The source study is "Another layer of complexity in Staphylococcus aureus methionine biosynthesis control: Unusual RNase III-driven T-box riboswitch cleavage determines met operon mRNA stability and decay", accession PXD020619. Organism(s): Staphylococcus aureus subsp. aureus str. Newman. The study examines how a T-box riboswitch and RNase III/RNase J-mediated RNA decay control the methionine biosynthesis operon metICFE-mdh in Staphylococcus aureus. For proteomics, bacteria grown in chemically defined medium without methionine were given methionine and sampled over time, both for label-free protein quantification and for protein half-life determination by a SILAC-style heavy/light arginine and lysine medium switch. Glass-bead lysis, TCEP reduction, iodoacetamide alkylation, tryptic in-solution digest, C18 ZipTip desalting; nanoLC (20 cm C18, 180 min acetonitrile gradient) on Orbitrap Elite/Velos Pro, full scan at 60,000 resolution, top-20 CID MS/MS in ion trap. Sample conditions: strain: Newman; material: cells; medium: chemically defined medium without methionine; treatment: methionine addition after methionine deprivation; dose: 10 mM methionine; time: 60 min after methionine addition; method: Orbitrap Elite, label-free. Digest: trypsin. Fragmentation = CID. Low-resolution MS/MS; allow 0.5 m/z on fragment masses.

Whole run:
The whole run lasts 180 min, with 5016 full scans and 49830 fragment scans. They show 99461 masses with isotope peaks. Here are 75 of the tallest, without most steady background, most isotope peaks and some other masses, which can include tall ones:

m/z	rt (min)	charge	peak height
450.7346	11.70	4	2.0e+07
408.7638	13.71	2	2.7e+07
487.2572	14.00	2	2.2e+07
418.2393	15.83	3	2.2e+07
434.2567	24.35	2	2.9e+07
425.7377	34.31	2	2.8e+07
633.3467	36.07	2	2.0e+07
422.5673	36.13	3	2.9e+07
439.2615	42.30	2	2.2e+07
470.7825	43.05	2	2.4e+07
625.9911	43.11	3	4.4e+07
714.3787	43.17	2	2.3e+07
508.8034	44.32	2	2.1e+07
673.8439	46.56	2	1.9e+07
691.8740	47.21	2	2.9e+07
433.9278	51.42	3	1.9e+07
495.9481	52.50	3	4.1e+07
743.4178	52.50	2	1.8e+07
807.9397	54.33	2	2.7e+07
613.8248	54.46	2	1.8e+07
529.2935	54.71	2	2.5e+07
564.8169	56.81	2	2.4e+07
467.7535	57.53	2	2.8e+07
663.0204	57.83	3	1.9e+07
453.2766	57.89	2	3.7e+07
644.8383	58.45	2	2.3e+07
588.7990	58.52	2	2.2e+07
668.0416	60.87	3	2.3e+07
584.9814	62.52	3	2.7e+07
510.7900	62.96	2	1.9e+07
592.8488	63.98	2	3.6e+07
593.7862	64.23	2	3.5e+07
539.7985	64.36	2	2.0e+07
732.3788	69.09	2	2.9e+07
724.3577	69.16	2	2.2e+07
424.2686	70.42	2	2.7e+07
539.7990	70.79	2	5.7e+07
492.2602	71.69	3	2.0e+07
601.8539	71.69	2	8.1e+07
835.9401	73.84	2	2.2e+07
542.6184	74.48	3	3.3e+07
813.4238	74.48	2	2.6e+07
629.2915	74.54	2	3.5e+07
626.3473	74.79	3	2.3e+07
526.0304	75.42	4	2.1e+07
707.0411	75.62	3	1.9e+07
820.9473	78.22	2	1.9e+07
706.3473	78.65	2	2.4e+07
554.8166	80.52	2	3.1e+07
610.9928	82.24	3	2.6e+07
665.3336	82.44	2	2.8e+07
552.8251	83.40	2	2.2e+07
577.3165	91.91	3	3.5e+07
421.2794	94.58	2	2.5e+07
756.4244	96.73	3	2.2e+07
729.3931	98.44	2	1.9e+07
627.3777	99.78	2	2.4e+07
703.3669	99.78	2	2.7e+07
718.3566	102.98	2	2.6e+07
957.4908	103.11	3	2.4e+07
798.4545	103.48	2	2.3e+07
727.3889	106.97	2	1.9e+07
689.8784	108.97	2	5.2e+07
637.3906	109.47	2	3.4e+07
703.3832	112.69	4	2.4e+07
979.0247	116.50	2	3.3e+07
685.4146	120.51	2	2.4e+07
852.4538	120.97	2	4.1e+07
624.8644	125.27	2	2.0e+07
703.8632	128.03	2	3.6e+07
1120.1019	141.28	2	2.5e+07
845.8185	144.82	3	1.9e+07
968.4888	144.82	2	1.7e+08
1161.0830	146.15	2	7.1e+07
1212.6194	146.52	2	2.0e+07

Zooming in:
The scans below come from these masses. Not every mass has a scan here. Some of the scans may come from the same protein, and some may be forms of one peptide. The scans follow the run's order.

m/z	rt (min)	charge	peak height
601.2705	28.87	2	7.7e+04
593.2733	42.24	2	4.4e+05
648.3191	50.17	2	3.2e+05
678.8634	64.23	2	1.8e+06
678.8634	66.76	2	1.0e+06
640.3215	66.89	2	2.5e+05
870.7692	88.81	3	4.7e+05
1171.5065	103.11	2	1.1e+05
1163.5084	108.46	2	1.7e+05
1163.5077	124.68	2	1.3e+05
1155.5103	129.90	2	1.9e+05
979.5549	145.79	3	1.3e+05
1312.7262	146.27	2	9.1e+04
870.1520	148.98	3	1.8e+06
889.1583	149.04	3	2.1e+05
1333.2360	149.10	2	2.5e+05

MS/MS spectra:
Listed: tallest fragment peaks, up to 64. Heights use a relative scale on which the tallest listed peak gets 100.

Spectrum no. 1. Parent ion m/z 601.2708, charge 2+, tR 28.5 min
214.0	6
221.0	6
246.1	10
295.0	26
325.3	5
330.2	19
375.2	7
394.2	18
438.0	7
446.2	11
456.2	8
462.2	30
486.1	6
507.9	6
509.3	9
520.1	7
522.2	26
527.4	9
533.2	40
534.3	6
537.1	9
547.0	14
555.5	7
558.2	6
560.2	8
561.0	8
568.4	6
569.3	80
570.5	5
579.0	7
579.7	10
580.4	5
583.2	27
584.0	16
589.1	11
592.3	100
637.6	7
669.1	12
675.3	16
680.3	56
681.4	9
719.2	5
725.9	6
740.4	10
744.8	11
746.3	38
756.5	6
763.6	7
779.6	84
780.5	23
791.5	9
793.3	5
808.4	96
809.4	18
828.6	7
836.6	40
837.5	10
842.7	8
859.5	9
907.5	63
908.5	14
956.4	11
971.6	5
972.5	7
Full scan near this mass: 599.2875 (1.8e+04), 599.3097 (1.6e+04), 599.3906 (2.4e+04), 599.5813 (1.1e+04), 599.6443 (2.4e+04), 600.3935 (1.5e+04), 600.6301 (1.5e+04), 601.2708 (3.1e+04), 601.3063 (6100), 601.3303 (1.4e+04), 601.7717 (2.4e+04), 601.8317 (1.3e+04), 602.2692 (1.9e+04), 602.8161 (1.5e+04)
Labelled peaks:
246.1: y2
375.2: y3
462.2: y4
533.2: y5
680.3: y6
808.4: y7
907.5: y8
295.0: b2
394.2: b3
522.2: b4
669.1: b5
740.4: b6
956.4: b8
592.3: precursor-H2O(2+)
534.3: y5 iso1
681.4: y6 iso1
809.4: y7 iso1
908.5: y8 iso1
Shortlist:
1. M(+15.99)M(+15.99)VQFASEAR (0.99)
From: N5-carboxyaminoimidazole ribonucleotide mutase (purE, A0A0H3K7Y1)

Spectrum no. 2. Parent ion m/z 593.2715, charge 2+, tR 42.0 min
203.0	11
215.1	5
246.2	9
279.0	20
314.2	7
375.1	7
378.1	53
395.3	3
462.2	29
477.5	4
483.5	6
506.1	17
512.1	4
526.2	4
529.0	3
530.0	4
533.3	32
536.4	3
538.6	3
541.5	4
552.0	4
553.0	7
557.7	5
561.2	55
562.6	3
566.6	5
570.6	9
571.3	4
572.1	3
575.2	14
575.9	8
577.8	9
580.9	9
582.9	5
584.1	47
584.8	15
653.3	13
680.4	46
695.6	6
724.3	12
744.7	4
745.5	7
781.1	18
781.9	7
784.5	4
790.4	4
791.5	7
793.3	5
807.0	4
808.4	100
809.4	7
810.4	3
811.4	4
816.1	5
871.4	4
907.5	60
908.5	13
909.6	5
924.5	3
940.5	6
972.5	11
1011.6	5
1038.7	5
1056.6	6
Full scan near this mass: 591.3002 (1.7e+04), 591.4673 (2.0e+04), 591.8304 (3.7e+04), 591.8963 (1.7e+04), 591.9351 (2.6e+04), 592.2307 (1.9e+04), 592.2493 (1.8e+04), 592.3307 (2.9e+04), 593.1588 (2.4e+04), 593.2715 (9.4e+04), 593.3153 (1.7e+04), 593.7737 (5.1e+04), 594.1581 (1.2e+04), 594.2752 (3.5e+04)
Relative to scan 1, the neutral mass is about 16.00 Da lighter. The peaks in common include scan 1's y2, y3, y4, y5, y6, y7 and y8. Moved by the same mass: that scan's b2 to 279.0, b3 to 378.1, b4 to 506.1, b5 to 653.3, b6 to 724.3.
Labelled peaks:
246.2: y2
375.1: y3
462.2: y4
533.3: y5
680.4: y6
808.4: y7
907.5: y8
1038.7: y9
279.0: b2
378.1: b3
506.1: b4
653.3: b5
724.3: b6
811.4: b7
940.5: b8
1011.6: b9
790.4: y7-H2O
793.3: b7-H2O
584.1: precursor-H2O(2+)
809.4: y7 iso1
908.5: y8 iso1
Shortlist:
1. M(+15.99)MVQFASEAR (0.85)
2. MM(+15.99)VQFASEAR (0.10)
From: N5-carboxyaminoimidazole ribonucleotide mutase (purE, A0A0H3K7Y1)

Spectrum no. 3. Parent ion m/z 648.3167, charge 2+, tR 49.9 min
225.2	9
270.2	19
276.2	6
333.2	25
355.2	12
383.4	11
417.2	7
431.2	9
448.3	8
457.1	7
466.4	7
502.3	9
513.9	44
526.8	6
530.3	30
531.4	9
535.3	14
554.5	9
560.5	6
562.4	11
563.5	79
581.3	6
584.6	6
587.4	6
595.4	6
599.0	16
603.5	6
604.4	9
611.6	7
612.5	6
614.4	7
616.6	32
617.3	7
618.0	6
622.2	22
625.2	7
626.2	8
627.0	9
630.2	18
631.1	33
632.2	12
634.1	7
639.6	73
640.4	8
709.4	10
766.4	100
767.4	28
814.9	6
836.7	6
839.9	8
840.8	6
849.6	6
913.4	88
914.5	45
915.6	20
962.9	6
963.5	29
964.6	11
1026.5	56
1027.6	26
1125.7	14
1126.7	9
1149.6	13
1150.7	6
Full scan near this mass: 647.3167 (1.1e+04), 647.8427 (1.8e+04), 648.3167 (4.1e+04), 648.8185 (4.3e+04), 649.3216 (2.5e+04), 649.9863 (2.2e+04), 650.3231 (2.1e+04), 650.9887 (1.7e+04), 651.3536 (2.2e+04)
Labelled peaks:
333.2: y2
448.3: y3
535.3: y4
622.2: y5
709.4: y6
766.4: y7
913.4: y8
1026.5: y9
513.9: y9(2+)
1125.7: y10
563.5: y10(2+)
599.0: y11(2+)
270.2: b3
383.4: b4
530.3: b5
587.4: b6
963.5: b10
1149.6: b11
431.2: y3-NH3
604.4: y5-H2O
554.5: y10-H2O(2+)
502.3: a5
355.2: y6(2+) or a4
639.6: precursor-H2O(2+)
531.4: b5 iso1
767.4: y7 iso1
914.5: y8 iso1
964.6: b10 iso1
1027.6: y9 iso1
1126.7: y10 iso1
1150.7: b11 iso1
Shortlist:
1. VAVIM(+15.99)GSSSDWK (0.99)
From: N5-carboxyaminoimidazole ribonucleotide mutase (purE, A0A0H3K7Y1)

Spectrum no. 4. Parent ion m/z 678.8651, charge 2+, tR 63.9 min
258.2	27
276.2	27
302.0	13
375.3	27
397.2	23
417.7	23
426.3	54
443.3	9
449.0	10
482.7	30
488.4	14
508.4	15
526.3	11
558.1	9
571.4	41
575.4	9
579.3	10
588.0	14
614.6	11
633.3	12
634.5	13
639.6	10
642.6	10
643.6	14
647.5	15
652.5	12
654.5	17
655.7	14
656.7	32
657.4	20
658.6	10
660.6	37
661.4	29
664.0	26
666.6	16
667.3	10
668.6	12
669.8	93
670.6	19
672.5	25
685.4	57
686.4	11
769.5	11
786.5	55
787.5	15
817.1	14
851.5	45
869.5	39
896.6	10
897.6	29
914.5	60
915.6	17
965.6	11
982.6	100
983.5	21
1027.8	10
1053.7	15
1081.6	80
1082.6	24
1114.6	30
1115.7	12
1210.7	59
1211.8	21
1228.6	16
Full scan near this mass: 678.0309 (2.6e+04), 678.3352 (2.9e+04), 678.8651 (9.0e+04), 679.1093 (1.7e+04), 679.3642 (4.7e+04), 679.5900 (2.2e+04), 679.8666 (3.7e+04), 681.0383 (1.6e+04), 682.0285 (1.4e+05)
Labelled peaks:
276.2: y2
375.3: y3
488.4: y4
575.4: y5
672.5: y6
786.5: y7
914.5: y8
1027.8: y9
443.3: b4
571.4: b5
685.4: b6
869.5: b8
982.6: b9
1081.6: b10
1210.7: b11
258.2: y2-H2O
654.5: y6-H2O
667.3: b6-H2O
851.5: b8-H2O
965.6: b9-NH3
657.4: a6
669.8: precursor-H2O(2+)
686.4: b6 iso1
787.5: y7 iso1
915.6: y8 iso1
983.5: b9 iso1
1082.6: b10 iso1
1211.8: b11 iso1
Shortlist:
1. M(+15.99)LS(-18.01)IQNPSLVEK (0.65)
From: N5-carboxyaminoimidazole ribonucleotide mutase (purE, A0A0H3K7Y1), if the peptide is right

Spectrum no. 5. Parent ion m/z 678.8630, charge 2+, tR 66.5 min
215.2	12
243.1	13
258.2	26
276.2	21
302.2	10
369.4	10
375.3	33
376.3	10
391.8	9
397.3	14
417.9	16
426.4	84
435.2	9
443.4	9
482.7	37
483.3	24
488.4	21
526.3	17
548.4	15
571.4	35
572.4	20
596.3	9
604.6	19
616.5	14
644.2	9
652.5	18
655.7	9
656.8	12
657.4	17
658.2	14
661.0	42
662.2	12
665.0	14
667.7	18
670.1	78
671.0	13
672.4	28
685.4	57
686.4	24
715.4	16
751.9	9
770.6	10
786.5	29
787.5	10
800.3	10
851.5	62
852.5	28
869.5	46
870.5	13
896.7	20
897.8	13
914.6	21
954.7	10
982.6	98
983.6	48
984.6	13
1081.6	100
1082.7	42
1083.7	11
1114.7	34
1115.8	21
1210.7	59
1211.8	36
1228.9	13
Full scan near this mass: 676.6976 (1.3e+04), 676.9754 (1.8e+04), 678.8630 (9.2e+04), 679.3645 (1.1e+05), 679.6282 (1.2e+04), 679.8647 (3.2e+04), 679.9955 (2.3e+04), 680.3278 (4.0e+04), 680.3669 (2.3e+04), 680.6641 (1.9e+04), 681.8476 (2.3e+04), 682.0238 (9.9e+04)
Labelled peaks:
276.2: y2
375.3: y3
488.4: y4
672.4: y6
786.5: y7
914.6: y8
443.4: b4
571.4: b5
685.4: b6
869.5: b8
982.6: b9
1081.6: b10
1210.7: b11
258.2: y2-H2O
243.1: b2-H2O
851.5: b8-H2O
302.2: a3
657.4: a6
670.1: precursor-H2O(2+)
376.3: y3 iso1
686.4: b6 iso1
787.5: y7 iso1
870.5: b8 iso1
983.6: b9 iso1
1082.7: b10 iso1
1211.8: b11 iso1
Shortlist:
1. M(+15.99)LS(-18.01)IQNPSLVEK (0.60)
From: N5-carboxyaminoimidazole ribonucleotide mutase (purE, A0A0H3K7Y1), if the peptide is right

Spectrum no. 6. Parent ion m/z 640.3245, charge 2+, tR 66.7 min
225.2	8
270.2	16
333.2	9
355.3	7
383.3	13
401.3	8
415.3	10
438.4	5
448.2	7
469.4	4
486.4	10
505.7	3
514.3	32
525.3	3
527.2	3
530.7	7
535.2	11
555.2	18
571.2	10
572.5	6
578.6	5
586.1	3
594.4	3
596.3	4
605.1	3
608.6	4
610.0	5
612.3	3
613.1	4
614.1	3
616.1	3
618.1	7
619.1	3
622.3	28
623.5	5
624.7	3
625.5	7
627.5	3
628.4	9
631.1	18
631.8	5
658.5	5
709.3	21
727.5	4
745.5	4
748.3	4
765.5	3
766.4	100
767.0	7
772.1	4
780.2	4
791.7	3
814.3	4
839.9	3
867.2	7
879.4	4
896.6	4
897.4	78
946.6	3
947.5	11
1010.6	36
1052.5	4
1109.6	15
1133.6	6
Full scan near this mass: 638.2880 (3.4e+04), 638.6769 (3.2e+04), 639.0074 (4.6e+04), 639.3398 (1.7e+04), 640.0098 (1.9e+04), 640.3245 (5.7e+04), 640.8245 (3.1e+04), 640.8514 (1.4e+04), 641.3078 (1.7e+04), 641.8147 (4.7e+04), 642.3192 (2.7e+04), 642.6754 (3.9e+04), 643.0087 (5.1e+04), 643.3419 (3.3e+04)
Relative to scan 3, the neutral mass is about 15.98 Da lighter. Shared peaks include scan 3's b3, b4, y2, y3, y4, y5, y6 and y7. Shifted by that mass: that scan's b5 to 514.3, b6 to 571.2, b10 to 947.5, b11 to 1133.6, y8 to 897.4.
Labelled peaks:
333.2: y2
448.2: y3
535.2: y4
622.3: y5
709.3: y6
766.4: y7
897.4: y8
1010.6: y9
505.7: y9(2+)
1109.6: y10
555.2: y10(2+)
270.2: b3
383.3: b4
514.3: b5
571.2: b6
658.5: b7
745.5: b8
947.5: b10
1133.6: b11
748.3: y7-H2O
879.4: y8-H2O
814.3: b9-H2O
486.4: a5
631.1: precursor-H2O(2+)
623.5: y5 iso1
Shortlist:
1. VAVIMGSSSDWK (0.99)
From: N5-carboxyaminoimidazole ribonucleotide mutase (purE, A0A0H3K7Y1)

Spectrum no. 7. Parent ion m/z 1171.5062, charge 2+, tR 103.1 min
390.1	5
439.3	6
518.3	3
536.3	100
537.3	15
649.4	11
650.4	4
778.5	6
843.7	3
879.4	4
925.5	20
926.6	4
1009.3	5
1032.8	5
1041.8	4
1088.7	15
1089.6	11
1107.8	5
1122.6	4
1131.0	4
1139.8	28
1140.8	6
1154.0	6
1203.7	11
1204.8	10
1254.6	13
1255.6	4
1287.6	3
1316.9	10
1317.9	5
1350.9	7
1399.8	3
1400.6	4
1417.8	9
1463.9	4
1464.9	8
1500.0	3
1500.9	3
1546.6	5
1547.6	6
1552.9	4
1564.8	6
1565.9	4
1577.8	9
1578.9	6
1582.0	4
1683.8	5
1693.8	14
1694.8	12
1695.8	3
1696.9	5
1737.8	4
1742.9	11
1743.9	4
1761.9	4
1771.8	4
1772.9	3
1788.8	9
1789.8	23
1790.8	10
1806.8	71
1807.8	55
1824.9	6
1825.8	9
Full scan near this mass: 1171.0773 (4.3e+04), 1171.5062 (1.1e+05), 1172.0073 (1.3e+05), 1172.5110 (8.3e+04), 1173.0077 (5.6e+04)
Labelled peaks:
439.3: y3
536.3: y4
649.4: y5
778.5: y6
925.5: y7
1088.7: y8
1203.7: y9
1316.9: y10
1463.9: y11
1577.8: y12
1737.8: y13
1824.9: y14
1041.8: y16(2+)
518.3: b4
879.4: b7
1254.6: b10
1417.8: b11
1564.8: b12
1693.8: b13
1806.8: b14
1122.6: b9-NH3
1399.8: b11-H2O
1400.6: b11-NH3
1547.6: b12-NH3
1788.8: b14-H2O
1789.8: b14-NH3
537.3: y4 iso1
650.4: y5 iso1
926.6: y7 iso1
1089.6: y8 iso1
1204.8: y9 iso1
1255.6: b10 iso1
1317.9: y10 iso1
1565.9: b12 iso1
1578.9: y12 iso1
1694.8: b13 iso1
1790.8: b14-NH3 iso1
1807.8: b14 iso1
1825.8: y14 iso1
Shortlist:
1. IM(+15.99)QESC(+57.02)NM(+15.99)LDYFEIPYEK (0.99)
From: N5-carboxyaminoimidazole ribonucleotide mutase (purE, A0A0H3K7Y1)

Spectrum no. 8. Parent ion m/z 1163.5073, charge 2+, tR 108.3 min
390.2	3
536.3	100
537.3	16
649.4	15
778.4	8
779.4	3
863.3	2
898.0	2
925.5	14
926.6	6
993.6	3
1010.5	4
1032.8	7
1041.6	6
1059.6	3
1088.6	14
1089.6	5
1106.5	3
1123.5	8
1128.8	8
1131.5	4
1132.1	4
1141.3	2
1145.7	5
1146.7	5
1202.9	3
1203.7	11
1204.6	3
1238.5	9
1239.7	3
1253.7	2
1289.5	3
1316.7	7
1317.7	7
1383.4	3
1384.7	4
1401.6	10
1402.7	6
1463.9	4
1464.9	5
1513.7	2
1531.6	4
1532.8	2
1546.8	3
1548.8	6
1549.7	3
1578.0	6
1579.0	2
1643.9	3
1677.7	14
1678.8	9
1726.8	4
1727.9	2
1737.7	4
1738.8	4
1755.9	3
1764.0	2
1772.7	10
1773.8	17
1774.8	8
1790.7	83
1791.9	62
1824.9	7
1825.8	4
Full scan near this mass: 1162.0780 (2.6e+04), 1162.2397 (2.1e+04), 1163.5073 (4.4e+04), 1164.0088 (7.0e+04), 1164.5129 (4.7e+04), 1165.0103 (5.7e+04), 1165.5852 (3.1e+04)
Compared with scan 7, the neutral mass is about 16.00 Da lighter. Shared peaks include scan 7's y7, y8, y9, y10, y11, y13, y14 and y16(2+). Moved by the same mass: that scan's b7 to 863.3, b10 to 1238.5, b11 to 1401.6, b13 to 1677.7, b14 to 1790.7.
Labelled peaks:
536.3: y4
649.4: y5
778.4: y6
925.5: y7
1088.6: y8
1203.7: y9
1316.7: y10
1463.9: y11
1737.7: y13
1824.9: y14
1041.6: y16(2+)
863.3: b7
1010.5: b8
1123.5: b9
1238.5: b10
1401.6: b11
1677.7: b13
1790.7: b14
1106.5: b9-NH3
1531.6: b12-NH3
1772.7: b14-H2O
1773.8: b14-NH3
537.3: y4 iso1
779.4: y6 iso1
926.6: y7 iso1
1089.6: y8 iso1
1204.6: y9 iso1
1239.7: b10 iso1
1317.7: y10 iso1
1402.7: b11 iso1
1464.9: y11 iso1
1678.8: b13 iso1
1738.8: y13 iso1
1774.8: b14-NH3 iso1
1791.9: b14 iso1
1825.8: y14 iso1
Shortlist:
1. IMQESC(+57.02)NM(+15.99)LDYFEIPYEK (0.99)
From: N5-carboxyaminoimidazole ribonucleotide mutase (purE, A0A0H3K7Y1)

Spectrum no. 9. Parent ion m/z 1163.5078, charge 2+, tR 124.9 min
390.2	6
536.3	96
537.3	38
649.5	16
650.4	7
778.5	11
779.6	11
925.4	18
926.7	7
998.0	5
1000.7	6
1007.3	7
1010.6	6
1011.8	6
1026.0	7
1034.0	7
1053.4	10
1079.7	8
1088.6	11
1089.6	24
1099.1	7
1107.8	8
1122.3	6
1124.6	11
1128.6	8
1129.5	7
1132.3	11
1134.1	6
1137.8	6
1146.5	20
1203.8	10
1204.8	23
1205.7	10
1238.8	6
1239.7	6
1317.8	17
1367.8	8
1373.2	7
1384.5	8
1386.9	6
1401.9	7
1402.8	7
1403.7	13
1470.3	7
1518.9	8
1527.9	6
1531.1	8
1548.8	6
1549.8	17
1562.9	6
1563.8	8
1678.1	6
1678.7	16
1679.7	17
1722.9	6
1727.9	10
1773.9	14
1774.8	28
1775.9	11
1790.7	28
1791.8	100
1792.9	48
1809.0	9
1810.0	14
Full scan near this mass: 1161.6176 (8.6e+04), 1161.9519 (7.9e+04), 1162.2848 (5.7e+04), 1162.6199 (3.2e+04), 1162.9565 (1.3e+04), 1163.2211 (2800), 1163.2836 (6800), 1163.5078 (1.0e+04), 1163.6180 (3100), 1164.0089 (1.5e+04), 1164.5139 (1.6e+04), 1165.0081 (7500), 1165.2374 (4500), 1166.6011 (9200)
The same precursor as scan 8, but 17 min later. Shared peaks include scan 8's b8, b14, y4, y5, y6, y7, y8 and y9.
Labelled peaks:
536.3: y4
649.5: y5
778.5: y6
925.4: y7
1088.6: y8
1203.8: y9
1010.6: b8
1548.8: b12
1790.7: b14
1384.5: b11-NH3
1773.9: b14-NH3
537.3: y4 iso1
650.4: y5 iso1
Shortlist:
1. IMQESC(+57.02)NM(+15.99)LDYFEIPYEK (0.60)
2. IM(+15.99)QESC(+57.02)NMLDYFEIPYEK (0.30)
From: N5-carboxyaminoimidazole ribonucleotide mutase (purE, A0A0H3K7Y1)

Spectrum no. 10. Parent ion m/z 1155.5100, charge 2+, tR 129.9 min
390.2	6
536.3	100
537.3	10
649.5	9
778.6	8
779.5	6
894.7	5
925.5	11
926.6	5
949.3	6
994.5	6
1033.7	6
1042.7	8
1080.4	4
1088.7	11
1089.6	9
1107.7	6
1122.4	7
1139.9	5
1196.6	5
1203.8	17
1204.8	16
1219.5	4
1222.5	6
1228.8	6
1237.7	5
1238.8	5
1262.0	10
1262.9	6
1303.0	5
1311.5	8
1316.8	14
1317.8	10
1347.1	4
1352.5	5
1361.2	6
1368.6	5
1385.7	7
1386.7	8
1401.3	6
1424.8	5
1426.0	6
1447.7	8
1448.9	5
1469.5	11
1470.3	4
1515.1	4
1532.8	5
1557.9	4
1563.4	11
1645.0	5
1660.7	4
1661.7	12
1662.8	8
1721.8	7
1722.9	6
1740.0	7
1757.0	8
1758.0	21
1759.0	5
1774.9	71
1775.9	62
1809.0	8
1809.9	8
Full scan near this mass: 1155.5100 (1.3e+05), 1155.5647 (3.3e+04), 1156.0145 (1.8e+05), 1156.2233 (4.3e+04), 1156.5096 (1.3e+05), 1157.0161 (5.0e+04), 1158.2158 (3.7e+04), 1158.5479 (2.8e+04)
Relative to scan 8, the neutral mass is about 15.99 Da lighter. Recurring here: that scan's y4, y5, y6, y7, y8, y9 and y10. Shifted by that mass: scan 8's b8 to 994.5, b9 to 1107.7, b10 to 1222.5, b11 to 1385.7, b13 to 1661.7.
Labelled peaks:
536.3: y4
649.5: y5
778.6: y6
925.5: y7
1088.7: y8
1203.8: y9
1316.8: y10
1447.7: y11
1721.8: y13
1809.0: y14
1033.7: y16(2+)
994.5: b8
1107.7: b9
1222.5: b10
1385.7: b11
1532.8: b12
1661.7: b13
1774.9: b14
1368.6: b11-NH3
537.3: y4 iso1
926.6: y7 iso1
1089.6: y8 iso1
1204.8: y9 iso1
1317.8: y10 iso1
1448.9: y11 iso1
1662.8: b13 iso1
1722.9: y13 iso1
1775.9: b14 iso1
1809.9: y14 iso1
Shortlist:
1. IMQESC(+57.02)NMLDYFEIPYEK (0.99)
From: N5-carboxyaminoimidazole ribonucleotide mutase (purE, A0A0H3K7Y1)

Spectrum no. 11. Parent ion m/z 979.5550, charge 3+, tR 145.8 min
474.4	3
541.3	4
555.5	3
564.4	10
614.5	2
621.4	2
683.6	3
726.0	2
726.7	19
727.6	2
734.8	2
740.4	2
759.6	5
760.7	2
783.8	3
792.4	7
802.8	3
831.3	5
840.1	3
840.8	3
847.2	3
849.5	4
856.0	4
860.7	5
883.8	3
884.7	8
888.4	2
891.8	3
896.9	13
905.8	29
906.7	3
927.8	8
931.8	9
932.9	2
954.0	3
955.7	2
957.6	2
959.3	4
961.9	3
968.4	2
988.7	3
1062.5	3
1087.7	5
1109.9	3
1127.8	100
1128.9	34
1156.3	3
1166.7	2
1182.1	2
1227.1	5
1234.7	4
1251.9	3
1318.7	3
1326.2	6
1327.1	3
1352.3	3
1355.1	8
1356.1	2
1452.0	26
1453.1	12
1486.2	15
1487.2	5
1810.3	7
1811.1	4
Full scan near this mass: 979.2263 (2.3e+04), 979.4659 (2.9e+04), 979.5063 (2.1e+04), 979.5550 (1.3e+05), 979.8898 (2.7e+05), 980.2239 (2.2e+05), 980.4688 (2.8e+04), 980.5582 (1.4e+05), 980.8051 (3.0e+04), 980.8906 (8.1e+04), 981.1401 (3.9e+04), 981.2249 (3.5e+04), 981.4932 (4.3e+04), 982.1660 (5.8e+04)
Labelled peaks:
474.4: y6
759.6: y9
860.7: y10
931.8: y11
1127.8: y13
1452.0: y17
726.7: y17(2+)
1062.5: y23(2+)
614.5: b6
927.8: b9
1227.1: b12
1486.2: b14
683.6: b7-H2O
840.1: b17-H2O(2+)
1251.9: b26-H2O(2+)
564.4: b11(2+) or y13(2+)
896.9: b18-H2O(2+) or y20-H2O(2+)
905.8: y20(2+) or b18(2+)
1355.1: b13 or y16
760.7: y9 iso1
932.9: y11 iso1
1128.9: y13 iso1
1453.1: y17 iso1
1487.2: b14 iso1
Shortlist:
1. SLKGIDSLLSIVQMPGGIPVATTAIGAAGAK (0.50)
2. SLKGLDSLLSIVQMPGGIPVATTAIGAAGAK (0.50)
From: N5-carboxyaminoimidazole ribonucleotide mutase (purE, A0A0H3K7Y1)

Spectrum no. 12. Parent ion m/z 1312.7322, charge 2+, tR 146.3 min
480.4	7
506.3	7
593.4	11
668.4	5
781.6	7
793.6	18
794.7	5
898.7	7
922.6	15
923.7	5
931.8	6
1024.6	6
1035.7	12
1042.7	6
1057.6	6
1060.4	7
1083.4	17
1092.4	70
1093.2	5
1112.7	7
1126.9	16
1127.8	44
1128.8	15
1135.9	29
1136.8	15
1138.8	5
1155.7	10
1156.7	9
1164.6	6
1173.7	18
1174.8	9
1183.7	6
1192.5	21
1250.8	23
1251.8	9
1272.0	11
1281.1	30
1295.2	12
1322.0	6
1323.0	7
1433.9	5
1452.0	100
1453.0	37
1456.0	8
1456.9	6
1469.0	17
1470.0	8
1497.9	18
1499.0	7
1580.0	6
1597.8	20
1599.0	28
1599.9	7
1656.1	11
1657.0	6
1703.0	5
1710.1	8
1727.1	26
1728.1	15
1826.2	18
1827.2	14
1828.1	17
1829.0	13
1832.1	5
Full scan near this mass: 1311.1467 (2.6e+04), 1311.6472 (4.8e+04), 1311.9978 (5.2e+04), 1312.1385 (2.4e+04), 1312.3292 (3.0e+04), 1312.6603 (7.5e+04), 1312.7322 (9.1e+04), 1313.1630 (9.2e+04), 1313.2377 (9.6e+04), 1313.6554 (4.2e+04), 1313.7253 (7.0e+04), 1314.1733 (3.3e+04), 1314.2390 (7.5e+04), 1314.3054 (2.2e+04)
Labelled peaks:
931.8: y11
1127.8: y13
1452.0: y17
1599.0: y18
1727.1: y19
1826.2: y20
1126.9: y24(2+)
898.7: b9
1173.7: b11
1497.9: b15
1433.9: y17-H2O
1710.1: y19-NH3
668.4: b7-H2O
781.6: b8-H2O
1155.7: b11-H2O
1128.8: y13 iso1
1174.8: b11 iso1
1453.0: y17 iso1
1499.0: b15 iso1
1599.9: y18 iso1
1728.1: y19 iso1
1827.2: y20 iso1
Shortlist:
1. GIDSLLSIVQM(+15.99)PGGIPVATTAIGAAGAK (0.40)
2. GLDSLLSIVQM(+15.99)PGGIPVATTAIGAAGAK (0.40)
From: N5-carboxyaminoimidazole ribonucleotide mutase (purE, A0A0H3K7Y1)

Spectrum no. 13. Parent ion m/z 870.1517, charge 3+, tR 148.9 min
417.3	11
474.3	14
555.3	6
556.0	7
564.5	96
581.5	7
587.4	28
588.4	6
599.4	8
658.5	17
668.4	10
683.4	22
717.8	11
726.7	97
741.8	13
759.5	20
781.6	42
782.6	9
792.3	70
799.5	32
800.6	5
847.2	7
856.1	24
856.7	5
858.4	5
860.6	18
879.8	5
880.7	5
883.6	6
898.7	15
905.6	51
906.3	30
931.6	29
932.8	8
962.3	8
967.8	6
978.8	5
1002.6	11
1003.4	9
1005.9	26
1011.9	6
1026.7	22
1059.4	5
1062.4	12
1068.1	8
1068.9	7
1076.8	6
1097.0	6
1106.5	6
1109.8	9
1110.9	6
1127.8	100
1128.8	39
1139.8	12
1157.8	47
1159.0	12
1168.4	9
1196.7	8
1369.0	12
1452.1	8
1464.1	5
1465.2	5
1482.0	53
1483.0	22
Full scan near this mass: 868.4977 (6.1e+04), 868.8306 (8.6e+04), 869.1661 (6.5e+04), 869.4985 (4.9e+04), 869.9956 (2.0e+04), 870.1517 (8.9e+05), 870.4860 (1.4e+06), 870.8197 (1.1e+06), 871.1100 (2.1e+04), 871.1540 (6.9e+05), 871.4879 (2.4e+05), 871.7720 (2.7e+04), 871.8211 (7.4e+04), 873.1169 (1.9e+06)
Labelled peaks:
417.3: y5
474.3: y6
587.4: y7
658.5: y8
759.5: y9
860.6: y10
931.6: y11
1127.8: y13
564.5: y13(2+)
726.7: y17(2+)
792.3: y18(2+)
856.1: y19(2+)
905.6: y20(2+)
962.3: y21(2+)
1005.9: y22(2+)
1062.4: y23(2+)
599.4: b6
799.5: b8
898.7: b9
1026.7: b10
1157.8: b11
1482.0: b15
741.8: b15(2+)
1011.9: b21(2+)
1068.1: b22(2+)
1097.0: b23(2+)
847.2: y19-H2O(2+)
581.5: b6-H2O
880.7: b9-H2O
1139.8: b11-H2O
1002.6: b21-H2O(2+)
1059.4: b22-H2O(2+)
1109.8: y13-H2O or y24-H2O(2+)
588.4: y7 iso1
800.6: b8 iso1
932.8: y11 iso1
1128.8: y13 iso1
1159.0: b11 iso1
1483.0: b15 iso1
Shortlist:
1. GIDSLLSIVQMPGGIPVATTAIGAAGAK (0.50)
2. GLDSLLSIVQMPGGIPVATTAIGAAGAK (0.50)
From: N5-carboxyaminoimidazole ribonucleotide mutase (purE, A0A0H3K7Y1)

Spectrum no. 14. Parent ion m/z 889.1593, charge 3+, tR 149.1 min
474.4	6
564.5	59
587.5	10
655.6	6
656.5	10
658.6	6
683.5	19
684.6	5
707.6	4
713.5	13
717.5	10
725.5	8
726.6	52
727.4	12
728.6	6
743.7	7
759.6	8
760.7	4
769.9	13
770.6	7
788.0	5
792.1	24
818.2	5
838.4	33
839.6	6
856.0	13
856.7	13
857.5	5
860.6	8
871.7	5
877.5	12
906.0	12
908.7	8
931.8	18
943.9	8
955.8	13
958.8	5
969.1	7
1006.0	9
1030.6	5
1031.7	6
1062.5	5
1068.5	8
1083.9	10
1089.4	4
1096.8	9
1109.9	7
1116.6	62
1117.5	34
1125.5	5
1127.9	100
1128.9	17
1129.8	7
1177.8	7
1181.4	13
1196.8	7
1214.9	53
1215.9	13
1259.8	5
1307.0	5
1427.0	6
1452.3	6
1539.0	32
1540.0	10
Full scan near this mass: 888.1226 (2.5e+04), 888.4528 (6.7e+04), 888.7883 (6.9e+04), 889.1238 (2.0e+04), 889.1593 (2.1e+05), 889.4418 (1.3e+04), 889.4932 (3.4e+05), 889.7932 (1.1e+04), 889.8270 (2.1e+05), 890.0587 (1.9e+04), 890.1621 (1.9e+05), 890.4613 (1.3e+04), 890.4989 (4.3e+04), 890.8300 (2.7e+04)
Labelled peaks:
474.4: y6
587.5: y7
658.6: y8
759.6: y9
860.6: y10
931.8: y11
1030.6: y12
1127.9: y13
564.5: y13(2+)
726.6: y17(2+)
792.1: y18(2+)
856.0: y19(2+)
906.0: y20(2+)
1006.0: y22(2+)
1062.5: y23(2+)
656.5: b6
743.7: b7
856.7: b8
955.8: b9
1083.9: b10
1214.9: b11
713.5: b14(2+)
1539.0: b15
769.9: b15(2+)
1096.8: b22(2+)
1125.5: b23(2+)
725.5: b7-H2O
1116.6: b23-H2O(2+)
760.7: y9 iso1
857.5: b8 iso1
1128.9: y13 iso1
1215.9: b11 iso1
1540.0: b15 iso1
Shortlist:
1. (+57.02)-GIDSLLSIVQMPGGIPVATTAIGAAGAK (0.65)
From: N5-carboxyaminoimidazole ribonucleotide mutase (purE, A0A0H3K7Y1), if the peptide is right

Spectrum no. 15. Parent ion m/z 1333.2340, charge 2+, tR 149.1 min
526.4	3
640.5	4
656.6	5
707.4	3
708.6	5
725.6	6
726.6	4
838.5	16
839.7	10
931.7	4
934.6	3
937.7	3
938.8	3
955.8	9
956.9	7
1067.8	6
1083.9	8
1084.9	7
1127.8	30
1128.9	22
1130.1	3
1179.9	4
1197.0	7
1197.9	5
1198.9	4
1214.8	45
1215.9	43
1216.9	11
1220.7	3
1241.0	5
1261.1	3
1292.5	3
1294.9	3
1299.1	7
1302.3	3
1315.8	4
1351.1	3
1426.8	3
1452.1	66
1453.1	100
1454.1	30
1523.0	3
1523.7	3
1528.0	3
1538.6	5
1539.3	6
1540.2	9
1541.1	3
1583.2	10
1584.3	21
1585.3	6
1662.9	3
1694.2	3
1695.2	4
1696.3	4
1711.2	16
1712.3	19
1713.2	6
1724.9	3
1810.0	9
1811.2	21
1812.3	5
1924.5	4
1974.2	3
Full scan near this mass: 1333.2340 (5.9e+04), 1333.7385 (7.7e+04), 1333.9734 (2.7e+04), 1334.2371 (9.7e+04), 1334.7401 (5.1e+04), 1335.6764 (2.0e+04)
Labelled peaks:
931.7: y11
1127.8: y13
1241.0: y14
1452.1: y17
1583.2: y18
1711.2: y19
656.6: b6
955.8: b9
1083.9: b10
1214.8: b11
1694.2: y19-NH3
526.4: b5-NH3
725.6: b7-H2O
937.7: b9-H2O
938.8: b9-NH3
1294.9: b12-NH3
1084.9: b10 iso1
1128.9: y13 iso1
1215.9: b11 iso1
1712.3: y19 iso1
Shortlist:
1. (+57.02)-GIDSLLSIVQMPGGIPVATTAIGAAGAK (0.20)
2. (+57.02)-GLDSLLSIVQMPGGIPVATTAIGAAGAK (0.20)
From: N5-carboxyaminoimidazole ribonucleotide mutase (purE, A0A0H3K7Y1), if the peptide is right

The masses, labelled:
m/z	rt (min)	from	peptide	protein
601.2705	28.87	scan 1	M(+15.99)M(+15.99)VQFASEAR	purE
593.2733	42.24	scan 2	M(+15.99)MVQFASEAR (site uncertain)	purE
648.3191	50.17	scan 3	VAVIM(+15.99)GSSSDWK	purE
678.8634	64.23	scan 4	M(+15.99)LS(-18.01)IQNPSLVEK (uncertain)	purE, if the peptide is right
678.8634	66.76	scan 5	M(+15.99)LS(-18.01)IQNPSLVEK (uncertain)	purE, if the peptide is right
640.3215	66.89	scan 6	VAVIMGSSSDWK	purE
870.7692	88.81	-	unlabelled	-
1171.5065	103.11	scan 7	IM(+15.99)QESC(+57.02)NM(+15.99)LDYFEIPYEK	purE
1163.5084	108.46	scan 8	IMQESC(+57.02)NM(+15.99)LDYFEIPYEK	purE
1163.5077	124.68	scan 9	IMQESC(+57.02)NM(+15.99)LDYFEIPYEK (site uncertain)	purE
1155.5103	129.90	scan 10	IMQESC(+57.02)NMLDYFEIPYEK	purE
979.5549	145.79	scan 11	SLKGIDSLLSIVQMPGGIPVATTAIGAAGAK (I or L uncertain)	purE
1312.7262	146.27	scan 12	GIDSLLSIVQM(+15.99)PGGIPVATTAIGAAGAK (I or L uncertain)	purE
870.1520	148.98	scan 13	GIDSLLSIVQMPGGIPVATTAIGAAGAK (I or L uncertain)	purE
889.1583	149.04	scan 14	(+57.02)-GIDSLLSIVQMPGGIPVATTAIGAAGAK (uncertain)	purE, if the peptide is right
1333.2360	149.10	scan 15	(+57.02)-GIDSLLSIVQMPGGIPVATTAIGAAGAK (only a guess)	purE, if the peptide is right

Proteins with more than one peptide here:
- Scans 1, 2, 3, 6, 7, 8, 9, 10, 11, 12 and 13: 5 peptides of N5-carboxyaminoimidazole ribonucleotide mutase (purE, A0A0H3K7Y1). These scans cover residues 3-32, 43-52 and 90-120 of its 160 residues. Scans 4, 5, 14 and 15 may belong here too.